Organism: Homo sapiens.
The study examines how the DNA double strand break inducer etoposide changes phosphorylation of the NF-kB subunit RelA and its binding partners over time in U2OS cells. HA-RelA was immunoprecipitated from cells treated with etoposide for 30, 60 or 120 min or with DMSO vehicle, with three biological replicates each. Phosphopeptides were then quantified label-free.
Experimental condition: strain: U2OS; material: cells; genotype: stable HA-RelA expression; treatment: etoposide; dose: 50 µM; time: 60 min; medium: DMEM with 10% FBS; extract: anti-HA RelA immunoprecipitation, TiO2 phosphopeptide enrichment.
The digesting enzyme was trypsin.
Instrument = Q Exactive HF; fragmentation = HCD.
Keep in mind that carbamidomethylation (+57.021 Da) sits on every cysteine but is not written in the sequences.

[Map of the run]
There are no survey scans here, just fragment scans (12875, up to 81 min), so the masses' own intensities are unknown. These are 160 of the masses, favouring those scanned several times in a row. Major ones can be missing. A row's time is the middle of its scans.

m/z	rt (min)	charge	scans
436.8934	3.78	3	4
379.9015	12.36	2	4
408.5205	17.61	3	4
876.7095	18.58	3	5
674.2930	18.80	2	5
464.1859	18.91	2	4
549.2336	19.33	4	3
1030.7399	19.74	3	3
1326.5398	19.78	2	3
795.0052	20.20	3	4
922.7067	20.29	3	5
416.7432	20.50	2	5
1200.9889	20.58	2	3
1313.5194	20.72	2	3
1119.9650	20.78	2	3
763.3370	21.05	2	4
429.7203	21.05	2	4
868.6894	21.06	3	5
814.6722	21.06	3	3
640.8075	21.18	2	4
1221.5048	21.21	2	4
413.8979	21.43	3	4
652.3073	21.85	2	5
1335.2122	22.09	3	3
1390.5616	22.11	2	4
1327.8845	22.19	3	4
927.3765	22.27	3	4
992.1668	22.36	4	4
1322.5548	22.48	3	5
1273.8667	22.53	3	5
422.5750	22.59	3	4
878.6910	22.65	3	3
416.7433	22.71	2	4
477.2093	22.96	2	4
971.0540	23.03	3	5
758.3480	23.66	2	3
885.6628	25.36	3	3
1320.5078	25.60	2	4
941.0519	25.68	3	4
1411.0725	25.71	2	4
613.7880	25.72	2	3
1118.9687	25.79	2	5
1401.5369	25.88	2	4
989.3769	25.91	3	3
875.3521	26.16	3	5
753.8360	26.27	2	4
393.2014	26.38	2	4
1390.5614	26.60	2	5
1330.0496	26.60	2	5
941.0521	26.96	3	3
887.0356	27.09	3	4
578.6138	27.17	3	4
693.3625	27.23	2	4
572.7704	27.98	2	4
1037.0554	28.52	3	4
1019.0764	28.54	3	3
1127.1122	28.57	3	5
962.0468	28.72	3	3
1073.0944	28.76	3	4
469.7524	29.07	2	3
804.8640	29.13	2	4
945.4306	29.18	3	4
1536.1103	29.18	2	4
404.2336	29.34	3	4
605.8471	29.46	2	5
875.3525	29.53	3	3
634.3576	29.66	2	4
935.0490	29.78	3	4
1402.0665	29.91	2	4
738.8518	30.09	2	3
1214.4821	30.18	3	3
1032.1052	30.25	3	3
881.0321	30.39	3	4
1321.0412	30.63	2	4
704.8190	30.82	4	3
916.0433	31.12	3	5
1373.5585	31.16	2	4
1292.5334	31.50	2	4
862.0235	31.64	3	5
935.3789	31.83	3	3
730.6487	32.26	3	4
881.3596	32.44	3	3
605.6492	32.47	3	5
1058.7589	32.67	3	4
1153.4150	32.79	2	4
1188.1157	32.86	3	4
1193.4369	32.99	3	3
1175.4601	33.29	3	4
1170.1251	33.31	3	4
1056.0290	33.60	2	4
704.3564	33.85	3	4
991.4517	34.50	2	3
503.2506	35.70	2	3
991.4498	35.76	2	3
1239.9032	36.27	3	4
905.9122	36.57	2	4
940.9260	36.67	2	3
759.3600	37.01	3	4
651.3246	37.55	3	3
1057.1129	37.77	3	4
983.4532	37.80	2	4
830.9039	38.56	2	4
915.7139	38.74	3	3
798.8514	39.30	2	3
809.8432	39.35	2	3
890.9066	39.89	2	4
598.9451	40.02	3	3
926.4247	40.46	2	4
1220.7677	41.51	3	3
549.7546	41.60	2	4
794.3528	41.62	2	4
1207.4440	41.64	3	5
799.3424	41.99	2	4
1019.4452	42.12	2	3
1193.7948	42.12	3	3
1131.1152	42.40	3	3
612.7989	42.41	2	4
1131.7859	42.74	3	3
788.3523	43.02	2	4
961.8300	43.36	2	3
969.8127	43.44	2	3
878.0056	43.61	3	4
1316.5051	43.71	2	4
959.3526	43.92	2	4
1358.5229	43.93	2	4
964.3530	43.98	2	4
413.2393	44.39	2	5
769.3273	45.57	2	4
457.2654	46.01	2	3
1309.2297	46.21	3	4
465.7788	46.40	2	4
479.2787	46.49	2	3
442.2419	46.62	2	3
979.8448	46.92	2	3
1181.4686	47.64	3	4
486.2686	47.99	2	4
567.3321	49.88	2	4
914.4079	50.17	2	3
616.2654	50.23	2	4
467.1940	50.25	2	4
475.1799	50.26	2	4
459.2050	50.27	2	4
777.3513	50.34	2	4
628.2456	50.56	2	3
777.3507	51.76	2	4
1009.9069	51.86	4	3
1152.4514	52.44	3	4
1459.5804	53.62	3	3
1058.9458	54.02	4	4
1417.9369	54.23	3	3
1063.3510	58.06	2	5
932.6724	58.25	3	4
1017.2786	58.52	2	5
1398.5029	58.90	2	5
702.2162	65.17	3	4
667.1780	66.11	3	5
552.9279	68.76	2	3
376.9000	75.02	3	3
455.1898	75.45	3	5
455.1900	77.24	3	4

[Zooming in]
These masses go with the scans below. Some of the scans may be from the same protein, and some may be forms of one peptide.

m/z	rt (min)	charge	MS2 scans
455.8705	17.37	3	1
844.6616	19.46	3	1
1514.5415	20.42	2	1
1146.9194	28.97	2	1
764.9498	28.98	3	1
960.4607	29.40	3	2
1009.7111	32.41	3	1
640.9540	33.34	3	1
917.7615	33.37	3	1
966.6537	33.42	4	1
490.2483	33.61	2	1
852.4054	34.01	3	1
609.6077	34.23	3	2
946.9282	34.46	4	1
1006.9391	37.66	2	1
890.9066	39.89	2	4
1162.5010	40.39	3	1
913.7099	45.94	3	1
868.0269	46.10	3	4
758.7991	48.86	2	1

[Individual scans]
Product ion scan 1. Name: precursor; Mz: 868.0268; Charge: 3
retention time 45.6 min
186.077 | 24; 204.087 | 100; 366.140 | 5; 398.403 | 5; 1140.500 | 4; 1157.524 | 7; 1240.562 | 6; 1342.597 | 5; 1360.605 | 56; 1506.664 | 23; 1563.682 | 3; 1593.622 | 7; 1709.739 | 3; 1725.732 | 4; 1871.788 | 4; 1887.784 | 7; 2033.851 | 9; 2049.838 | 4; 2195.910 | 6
Marked peaks: -
Top hit: unassigned

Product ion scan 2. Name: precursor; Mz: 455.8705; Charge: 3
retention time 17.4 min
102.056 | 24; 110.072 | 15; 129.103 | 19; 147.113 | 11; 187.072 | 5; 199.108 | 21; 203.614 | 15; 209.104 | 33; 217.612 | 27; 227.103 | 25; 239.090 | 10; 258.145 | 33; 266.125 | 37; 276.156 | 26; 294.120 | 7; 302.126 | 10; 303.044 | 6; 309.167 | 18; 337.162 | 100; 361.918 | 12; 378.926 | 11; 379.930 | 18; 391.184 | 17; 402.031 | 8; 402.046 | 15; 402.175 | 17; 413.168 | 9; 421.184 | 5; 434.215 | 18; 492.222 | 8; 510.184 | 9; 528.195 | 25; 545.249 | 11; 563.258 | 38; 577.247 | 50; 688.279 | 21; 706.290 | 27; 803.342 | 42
Marked peaks:
  147.113 y1
  276.156 y2
  391.184 y3
  577.247 y5
  706.290 y6
  803.342 y7
  402.175 y7^2
  209.104 b2
  266.125 b3
  337.162 b4
  434.215 b5
  217.612 b5^2
  563.258 b6
  129.103 y1-18
  258.145 y2-18
  688.279 y6-18
  545.249 b6-18
  309.167 a4
  187.072 int EG
  199.108 int PE-28
  227.103 int PE
  413.168 int EPEG
  528.195 int PEGED
  102.056 Imm-E
  110.072 Imm-H
Top hit: AHGAPEPEGEDEK
ID confidence: confident, 99%
Could also be: -
Source protein: NF-kappa-B inhibitor beta (NFKBIB, Q15653)

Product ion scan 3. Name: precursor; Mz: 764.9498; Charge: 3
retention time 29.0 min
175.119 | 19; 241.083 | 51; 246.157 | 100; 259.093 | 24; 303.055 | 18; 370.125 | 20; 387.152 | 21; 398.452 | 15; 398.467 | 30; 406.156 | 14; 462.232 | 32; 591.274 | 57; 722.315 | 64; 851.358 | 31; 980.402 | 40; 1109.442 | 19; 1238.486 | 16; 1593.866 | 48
Marked peaks:
  175.119 y1
  246.157 y2
  462.232 y4
  591.274 y5
  722.315 y6
  851.358 y7
  980.402 y8
  1109.442 y9
  1238.486 y10
  387.152 b3
  241.083 b2-17
  370.125 b3-17
  259.093 int EE
Top hit: QEEMNS[Phospho]QQEEEEMETDAR
ID confidence: confident, 99%
Could also be: -
Source protein: Splicing factor 3B subunit 2 (SF3B2, Q13435)

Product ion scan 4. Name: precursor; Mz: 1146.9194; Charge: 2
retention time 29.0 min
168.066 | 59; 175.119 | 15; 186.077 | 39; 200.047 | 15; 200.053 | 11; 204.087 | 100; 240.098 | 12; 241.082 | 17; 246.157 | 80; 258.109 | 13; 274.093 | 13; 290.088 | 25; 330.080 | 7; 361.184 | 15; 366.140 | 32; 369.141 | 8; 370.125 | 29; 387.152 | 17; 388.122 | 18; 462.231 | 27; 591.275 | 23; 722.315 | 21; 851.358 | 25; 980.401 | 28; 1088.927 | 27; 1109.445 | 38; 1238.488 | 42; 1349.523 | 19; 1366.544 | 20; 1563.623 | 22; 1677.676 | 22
The same neutral mass as scan 3, at another charge and at about the same time. Recurring here: that scan's y2, y4, y5, y6, y7, y8, y9 and y10.
Marked peaks:
  175.119 y1
  246.157 y2
  361.184 y3
  462.231 y4
  591.275 y5
  722.315 y6
  851.358 y7
  980.401 y8
  1109.445 y9
  1238.488 y10
  1366.544 y11
  258.109 b2
  387.152 b3
  1349.523 y11-17
  1563.623 y13-98
  1677.676 y14-98
  240.098 b2-18
  241.082 b2-17
  369.141 b3-18
  370.125 b3-17
Top hit: QEEMNS[Phospho]QQEEEEMETDAR
ID confidence: confident, 99%
Could also be: -
Source protein: Splicing factor 3B subunit 2 (SF3B2, Q13435)

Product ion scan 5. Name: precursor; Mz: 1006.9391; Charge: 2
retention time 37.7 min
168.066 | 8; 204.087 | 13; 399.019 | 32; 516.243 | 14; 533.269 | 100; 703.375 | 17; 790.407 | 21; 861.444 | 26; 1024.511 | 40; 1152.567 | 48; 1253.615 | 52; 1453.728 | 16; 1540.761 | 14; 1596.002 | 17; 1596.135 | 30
Marked peaks:
  533.269 y5
  703.375 y7
  790.407 y8
  861.444 y9
  1024.511 y10
  1152.567 y12
  1253.615 y13
  1453.728 y15
  1540.761 y16
  516.243 y5-17
Top hit: SS[Phospho]SMSSLTGAYASGIPSSSR
ID confidence: doubtful, 35%
Could also be: S[Phospho]SSMSSLTGAYASGIPSSSR [doubtful, 25%]; SSS[Phospho]MSSLTGAYASGIPSSSR [doubtful, 25%]
Source protein: Nuclear envelope pore membrane protein POM 121 (POM121, Q96HA1)

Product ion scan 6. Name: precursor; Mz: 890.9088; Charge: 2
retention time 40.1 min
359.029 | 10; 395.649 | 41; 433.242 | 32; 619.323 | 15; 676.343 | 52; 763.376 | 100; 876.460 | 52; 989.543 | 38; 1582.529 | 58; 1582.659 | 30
Marked peaks:
  676.343 y6
  763.376 y7
  876.460 y8
Top hit: EKY[Phospho]EQFLSLEEGTK
ID confidence: tentative, 60%
Could also be: anything else [tentative, 40%]
Source protein: Cilia- and flagella-associated protein 47 (CFAP47, Q6ZTR5), if the peptide is right

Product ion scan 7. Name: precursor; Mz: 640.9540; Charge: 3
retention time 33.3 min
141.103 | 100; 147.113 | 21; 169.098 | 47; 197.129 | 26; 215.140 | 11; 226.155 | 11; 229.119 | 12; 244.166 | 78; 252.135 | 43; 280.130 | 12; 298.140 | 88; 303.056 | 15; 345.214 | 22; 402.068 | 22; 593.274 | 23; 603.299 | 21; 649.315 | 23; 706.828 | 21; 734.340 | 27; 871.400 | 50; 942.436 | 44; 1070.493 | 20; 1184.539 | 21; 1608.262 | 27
Marked peaks:
  147.113 y1
  244.166 y2
  345.214 y3
  603.299 y5
  734.340 y6
  871.400 y7
  942.436 y8
  1070.493 y9
  1184.539 y10
  649.315 y11^2
  706.828 y12^2
  226.155 y2-18
  229.119 y4-17^2
  169.098 b2-98
  298.140 b3-98
Top hit: S[Phospho]VELDLNQAHMEETPK
ID confidence: confident, 99%
Could also be: -
Source protein: Maternal embryonic leucine zipper kinase (MELK, Q14680)

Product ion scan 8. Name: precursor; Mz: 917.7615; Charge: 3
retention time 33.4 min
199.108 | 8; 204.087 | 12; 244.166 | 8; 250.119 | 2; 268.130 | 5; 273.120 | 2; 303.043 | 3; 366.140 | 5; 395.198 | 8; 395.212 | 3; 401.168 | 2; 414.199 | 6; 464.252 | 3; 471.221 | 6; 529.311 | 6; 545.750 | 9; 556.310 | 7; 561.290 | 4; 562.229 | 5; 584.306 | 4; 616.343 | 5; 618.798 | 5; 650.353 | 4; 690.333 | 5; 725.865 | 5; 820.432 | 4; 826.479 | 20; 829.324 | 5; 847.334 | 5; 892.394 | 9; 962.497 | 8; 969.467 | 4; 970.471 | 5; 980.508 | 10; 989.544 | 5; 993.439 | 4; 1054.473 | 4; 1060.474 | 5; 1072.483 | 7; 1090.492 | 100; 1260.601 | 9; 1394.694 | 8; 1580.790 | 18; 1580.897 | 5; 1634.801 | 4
Marked peaks:
  244.166 y2
  561.290 y5
  690.333 y6
  892.394 y8
  993.439 y9
  1090.492 y10
  545.750 y10^2
  1260.601 y12
  1072.483 y10-18
  562.229 b5-18
  650.353 b7-98
  980.508 b11-98
  1060.474 b11-18
  199.108 int PT
  273.120 int SQG
  401.168 int PTSD
  414.199 int PTSQ
  471.221 int PTSQG
  584.306 int PTSQGI
Top hit: TLS[Phospho]PTPASATAPTSQGIPTSDEESTPK
ID confidence: leaning, 65%
Could also be: TLSPT[Phospho]PASATAPTSQGIPTSDEESTPK [doubtful, 15%]; T[Phospho]LSPTPASATAPTSQGIPTSDEESTPK [doubtful, 10%]
Source protein: Inner centromere protein (INCENP, Q9NQS7)

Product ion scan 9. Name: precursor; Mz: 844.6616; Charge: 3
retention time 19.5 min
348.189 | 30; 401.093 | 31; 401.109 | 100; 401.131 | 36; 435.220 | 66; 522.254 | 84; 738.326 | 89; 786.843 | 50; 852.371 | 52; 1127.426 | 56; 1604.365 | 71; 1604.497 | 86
Marked peaks:
  348.189 y4
  435.220 y5
  522.254 y6
  738.326 y8
  852.371 y9
  1127.426 y11
Top hit: GGGAGGNSDSDNLDSTDCNSESSSGGK
ID confidence: tentative, 60%
Could also be: anything else [tentative, 40%]
Source protein: Ankyrin repeat and KH domain-containing protein 1 (ANKHD1, Q8IWZ3), if the peptide is right

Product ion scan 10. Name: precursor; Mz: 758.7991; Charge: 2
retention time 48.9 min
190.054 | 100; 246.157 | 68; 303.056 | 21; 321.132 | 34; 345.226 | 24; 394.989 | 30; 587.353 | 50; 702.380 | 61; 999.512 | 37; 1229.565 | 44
Marked peaks:
  246.157 y2
  345.226 y3
  587.353 y5
  702.380 y6
  190.054 b1
  999.512 y9-98
  1229.565 y11-98
Top hit: [Acetyl]-M[Oxidation]DDDS[Phospho]LDELVAR
ID confidence: confident, 99%
Could also be: -
Source protein: PHD and RING finger domain-containing protein 1 (PHRF1, Q9P1Y6)

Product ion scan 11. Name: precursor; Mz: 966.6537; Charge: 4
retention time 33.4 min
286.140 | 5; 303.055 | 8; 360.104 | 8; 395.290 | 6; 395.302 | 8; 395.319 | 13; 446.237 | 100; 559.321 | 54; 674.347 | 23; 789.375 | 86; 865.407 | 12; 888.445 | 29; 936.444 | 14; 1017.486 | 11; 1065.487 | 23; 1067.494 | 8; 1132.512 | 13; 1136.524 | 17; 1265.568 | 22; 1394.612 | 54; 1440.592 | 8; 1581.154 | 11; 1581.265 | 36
Marked peaks:
  446.237 y4
  559.321 y5
  674.347 y6
  789.375 y7
  888.445 y8
  1017.486 y9
  1132.512 y10
  286.140 b3
  865.407 b8
  936.444 b9
  1065.487 b10
  1136.524 b11
  1265.568 b12
  1394.612 b13
  360.104 int EDD
Top hit: ADVLEAHEAEAEEPEAGKS[Phospho]EAEDDEDEVDDLPSSR
ID confidence: fairly confident, 90%
Could also be: -
Source protein: Kinase suppressor of Ras 1 (KSR1, Q8IVT5)

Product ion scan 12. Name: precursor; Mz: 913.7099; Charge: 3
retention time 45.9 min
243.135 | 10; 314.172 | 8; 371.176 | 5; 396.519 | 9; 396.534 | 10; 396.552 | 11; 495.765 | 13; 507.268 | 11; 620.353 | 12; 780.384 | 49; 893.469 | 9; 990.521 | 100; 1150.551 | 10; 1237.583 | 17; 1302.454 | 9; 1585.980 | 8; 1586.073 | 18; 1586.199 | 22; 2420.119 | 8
Marked peaks:
  507.268 y4
  620.353 y5
  780.384 y6
  893.469 y7
  990.521 y8
  495.765 y8^2
  1150.551 y9
  1237.583 y10
  243.135 b2
  314.172 b3
  1302.454 b12
  371.176 int CPI
Top hit: LEAAGS[Phospho]FNSDDDAESCPICLNAFR
ID confidence: tentative, 45%
Could also be: LEAAGSFNS[Phospho]DDDAESCPICLNAFR [tentative, 45%]
Source protein: PHD and RING finger domain-containing protein 1 (PHRF1, Q9P1Y6)

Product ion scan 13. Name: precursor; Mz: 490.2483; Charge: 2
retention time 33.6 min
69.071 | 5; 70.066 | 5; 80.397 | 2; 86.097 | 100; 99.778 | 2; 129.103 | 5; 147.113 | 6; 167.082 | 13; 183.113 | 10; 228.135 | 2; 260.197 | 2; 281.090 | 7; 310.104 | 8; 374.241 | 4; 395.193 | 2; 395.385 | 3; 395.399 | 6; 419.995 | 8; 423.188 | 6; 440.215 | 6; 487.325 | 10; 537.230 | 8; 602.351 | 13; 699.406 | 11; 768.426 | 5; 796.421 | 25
Marked peaks:
  147.113 y1
  260.197 y2
  374.241 y3
  487.325 y4
  602.351 y5
  699.406 y6
  281.090 b2
  129.103 y1-18
  768.426 y7-98
  183.113 b2-98
  395.193 b4-98
  228.135 int LN
  440.215 int PDLN
  70.066 Imm-P
  86.097 Imm-L/I
Top hit: IS[Phospho]PDLNIK
ID confidence: confident, 99%
Could also be: -
Source protein: Cell division cycle-associated protein 2 (CDCA2, Q69YH5)

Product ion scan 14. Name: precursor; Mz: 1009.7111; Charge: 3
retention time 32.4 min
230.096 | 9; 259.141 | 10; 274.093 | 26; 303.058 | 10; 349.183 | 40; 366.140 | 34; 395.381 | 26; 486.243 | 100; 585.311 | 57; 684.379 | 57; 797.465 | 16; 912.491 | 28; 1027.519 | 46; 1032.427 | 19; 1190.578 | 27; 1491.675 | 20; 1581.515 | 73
Marked peaks:
  349.183 y3
  486.243 y4
  585.311 y5
  684.379 y6
  797.465 y7
  912.491 y8
  1027.519 y9
  1190.578 y10
  1491.675 y13
  1032.427 y19-98^2
Top hit: SGPCSSSSDS[Phospho]DSGDEGDEYDDIVVHSSR at M+1
ID confidence: tentative, 40%
Could also be: SGPCSSSSDSDS[Phospho]GDEGDEYDDIVVHSSR at M+1 [tentative, 40%]; anything else [doubtful, 20%]
Source protein: NF-kappa-B inhibitor beta (NFKBIB, Q15653), if the peptide is right

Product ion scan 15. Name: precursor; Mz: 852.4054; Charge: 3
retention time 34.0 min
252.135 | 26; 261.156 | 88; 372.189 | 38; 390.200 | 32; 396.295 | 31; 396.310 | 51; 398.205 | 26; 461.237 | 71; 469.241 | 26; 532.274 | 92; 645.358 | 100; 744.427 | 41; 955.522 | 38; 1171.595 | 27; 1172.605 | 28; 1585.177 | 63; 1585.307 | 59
Marked peaks:
  261.156 y2
  390.200 y3
  461.237 y4
  532.274 y5
  645.358 y6
  744.427 y7
  372.189 y3-18
  955.522 y9-98
  1171.595 y11-98
  398.205 int PATQ
  469.241 int PATQA
  1172.605 y11-98 M+1
Top hit: EAPATQASSTTQLTDT[Phospho]QVLAAENK
ID confidence: leaning, 70%
Could also be: EAPATQASSTTQLT[Phospho]DTQVLAAENK [doubtful, 15%]; anything else [doubtful, 15%]
Source protein: Melanoma-associated antigen D2 (MAGED2, Q9UNF1)

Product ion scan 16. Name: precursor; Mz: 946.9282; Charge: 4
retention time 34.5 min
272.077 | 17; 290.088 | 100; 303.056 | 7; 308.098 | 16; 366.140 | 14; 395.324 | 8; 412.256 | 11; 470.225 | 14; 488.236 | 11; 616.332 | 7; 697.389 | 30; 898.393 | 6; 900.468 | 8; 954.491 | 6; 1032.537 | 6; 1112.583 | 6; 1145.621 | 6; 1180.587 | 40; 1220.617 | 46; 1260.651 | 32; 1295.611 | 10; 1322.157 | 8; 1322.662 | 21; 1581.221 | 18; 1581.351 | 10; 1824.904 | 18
Marked peaks: -
Top hit: unassigned

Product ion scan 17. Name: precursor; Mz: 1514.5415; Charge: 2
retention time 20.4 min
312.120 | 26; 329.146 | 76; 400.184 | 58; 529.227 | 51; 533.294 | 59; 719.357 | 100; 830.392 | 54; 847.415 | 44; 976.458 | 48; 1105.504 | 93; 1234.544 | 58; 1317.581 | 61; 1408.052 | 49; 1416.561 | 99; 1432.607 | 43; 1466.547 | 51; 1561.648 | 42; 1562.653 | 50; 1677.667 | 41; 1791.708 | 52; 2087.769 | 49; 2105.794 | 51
Marked peaks:
  533.294 y4
  719.357 y6
  847.415 y7
  976.458 y8
  1105.504 y9
  1234.544 y10
  329.146 b3
  400.184 b4
  529.227 b5
  830.392 y7-17
  1317.581 y11-98
  1432.607 y12-98
  1561.648 y13-98
  1791.708 y15-98
  312.120 b3-17
  1562.653 y13-98 M+1
Top hit: AQEAEAQS[Phospho]EDDDEDT[Phospho]EEEQGEEKEK
ID confidence: confident, 99%
Could also be: -
Source protein: Nucleolar MIF4G domain-containing protein 1 (NOM1, Q5C9Z4)

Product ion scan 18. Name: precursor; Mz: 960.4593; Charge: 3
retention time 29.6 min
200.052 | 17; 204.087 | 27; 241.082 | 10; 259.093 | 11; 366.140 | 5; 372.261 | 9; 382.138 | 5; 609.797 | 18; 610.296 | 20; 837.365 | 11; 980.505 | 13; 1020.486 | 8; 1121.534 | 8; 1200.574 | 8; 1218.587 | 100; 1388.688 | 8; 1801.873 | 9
Marked peaks:
  372.261 y3
  1020.486 y9
  1121.534 y10
  1218.587 y11
  609.797 y11^2
  1388.688 y13
  1801.873 y17
  382.138 b3
  1200.574 y11-18
  980.505 b11-98
  241.082 int EE-18
  259.093 int EE
  610.296 y11^2 M+1
Top hit: TLS[Phospho]PTPASATAPTSQGIPTSDEESTPKK
ID confidence: leaning, 65%
Could also be: T[Phospho]LSPTPASATAPTSQGIPTSDEESTPKK [doubtful, 10%]; TLSPT[Phospho]PASATAPTSQGIPTSDEESTPKK [doubtful, 5%]; anything else [doubtful, 20%]
Source protein: Inner centromere protein (INCENP, Q9NQS7)

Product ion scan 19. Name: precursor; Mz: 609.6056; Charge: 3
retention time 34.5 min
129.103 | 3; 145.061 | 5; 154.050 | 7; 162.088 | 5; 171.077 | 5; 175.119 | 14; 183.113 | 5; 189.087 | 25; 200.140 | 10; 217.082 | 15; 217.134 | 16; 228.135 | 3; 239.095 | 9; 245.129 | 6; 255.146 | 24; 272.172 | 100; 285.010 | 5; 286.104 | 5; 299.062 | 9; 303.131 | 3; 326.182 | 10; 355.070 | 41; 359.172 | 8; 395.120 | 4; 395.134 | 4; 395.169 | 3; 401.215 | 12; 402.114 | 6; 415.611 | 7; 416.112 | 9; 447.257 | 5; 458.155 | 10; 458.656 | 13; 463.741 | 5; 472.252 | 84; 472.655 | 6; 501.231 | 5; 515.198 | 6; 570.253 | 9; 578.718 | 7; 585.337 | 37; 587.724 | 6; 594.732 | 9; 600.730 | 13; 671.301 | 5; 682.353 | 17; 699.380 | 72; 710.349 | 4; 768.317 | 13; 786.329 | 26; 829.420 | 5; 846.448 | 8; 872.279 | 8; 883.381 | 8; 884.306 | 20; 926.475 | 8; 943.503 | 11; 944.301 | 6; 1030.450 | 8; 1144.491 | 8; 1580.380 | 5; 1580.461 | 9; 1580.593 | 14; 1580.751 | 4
Marked peaks:
  175.119 y1
  272.172 y2
  401.215 y3
  472.252 y4
  585.337 y5
  699.380 y6
  846.448 y7
  943.503 y8
  217.082 b2
  884.306 b7
  255.146 y2-17
  682.353 y6-17
  829.420 y7-17
  926.475 y8-17
  463.741 y8-17^2
  286.104 b3-98
  671.301 b6-98
  786.329 b7-98
  883.381 b8-98
  1030.450 b9-98
  1144.491 b10-98
  189.087 a2
  200.140 int NI-28
  217.134 int PF-28
  228.135 int NI
  245.129 int PF
  359.172 int PFN
  501.231 int QKED
Top hit: SES[Phospho]QKEDPFNIAEPR
ID confidence: fairly confident, 90%
Could also be: S[Phospho]ESQKEDPFNIAEPR [doubtful, 5%]
Source protein: Zinc finger protein 281 (ZNF281, Q9Y2X9)

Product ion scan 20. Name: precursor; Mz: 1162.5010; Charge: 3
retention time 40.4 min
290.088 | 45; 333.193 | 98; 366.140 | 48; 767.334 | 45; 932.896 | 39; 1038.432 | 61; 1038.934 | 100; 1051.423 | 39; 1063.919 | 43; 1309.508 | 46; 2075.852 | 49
Marked peaks:
  333.193 y2
  1051.423 y8
  1309.508 y10
  767.334 b7
  2075.852 y17-98
  1038.432 y17-98^2
  1038.934 y17-98^2 M+1
Top hit: TPDTNHTPVALYPDS[Phospho]DLEKEEEESEEDWK at M+2
ID confidence: tentative, 60%
Could also be: anything else [tentative, 40%]
Source protein: NF-kappa-B inhibitor beta (NFKBIB, Q15653), if the peptide is right

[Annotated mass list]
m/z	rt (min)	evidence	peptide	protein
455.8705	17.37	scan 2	AHGAPEPEGEDEK	NFKBIB
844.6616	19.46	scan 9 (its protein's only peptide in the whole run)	GGGAGGNSDSDNLDSTDCNSESSSGGK (uncertain)	ANKHD1, if the peptide is right (rests on one peptide)
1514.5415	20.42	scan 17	AQEAEAQS[Phospho]EDDDEDT[Phospho]EEEQGEEKEK	NOM1
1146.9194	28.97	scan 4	QEEMNS[Phospho]QQEEEEMETDAR	SF3B2
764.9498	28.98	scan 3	QEEMNS[Phospho]QQEEEEMETDAR	SF3B2
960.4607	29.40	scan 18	TLS[Phospho]PTPASATAPTSQGIPTSDEESTPKK (site uncertain)	INCENP
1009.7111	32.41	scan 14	SGPCSSSSDS[Phospho]DSGDEGDEYDDIVVHSSR at M+1 (only a guess)	NFKBIB, if the peptide is right
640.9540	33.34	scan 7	S[Phospho]VELDLNQAHMEETPK	MELK
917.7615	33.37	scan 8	TLS[Phospho]PTPASATAPTSQGIPTSDEESTPK (site uncertain)	INCENP
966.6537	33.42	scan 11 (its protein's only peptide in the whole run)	ADVLEAHEAEAEEPEAGKS[Phospho]EAEDDEDEVDDLPSSR	KSR1 (rests on one peptide)
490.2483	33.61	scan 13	IS[Phospho]PDLNIK	CDCA2
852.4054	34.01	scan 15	EAPATQASSTTQLTDT[Phospho]QVLAAENK (site uncertain)	MAGED2
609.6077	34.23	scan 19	SES[Phospho]QKEDPFNIAEPR (site uncertain)	ZNF281
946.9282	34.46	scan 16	unknown	-
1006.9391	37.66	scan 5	SS[Phospho]SMSSLTGAYASGIPSSSR (site uncertain)	POM121
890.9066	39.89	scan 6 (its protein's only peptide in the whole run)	EKY[Phospho]EQFLSLEEGTK (uncertain)	CFAP47, if the peptide is right (rests on one peptide)
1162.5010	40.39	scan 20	TPDTNHTPVALYPDS[Phospho]DLEKEEEESEEDWK at M+2 (uncertain)	NFKBIB, if the peptide is right
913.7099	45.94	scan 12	LEAAGS[Phospho]FNSDDDAESCPICLNAFR (site uncertain)	PHRF1
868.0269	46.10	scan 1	unknown	-
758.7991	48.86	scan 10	[Acetyl]-M[Oxidation]DDDS[Phospho]LDELVAR	PHRF1

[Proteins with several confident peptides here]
- Scans 8 and 18: 2 peptides of Inner centromere protein (INCENP, Q9NQS7). These scans cover residues 195-222 of its 918 residues.
- Scans 10 and 12: 2 peptides of PHD and RING finger domain-containing protein 1 (PHRF1, Q9P1Y6). These scans cover residues 1-12 and 93-116 of its 1649 residues.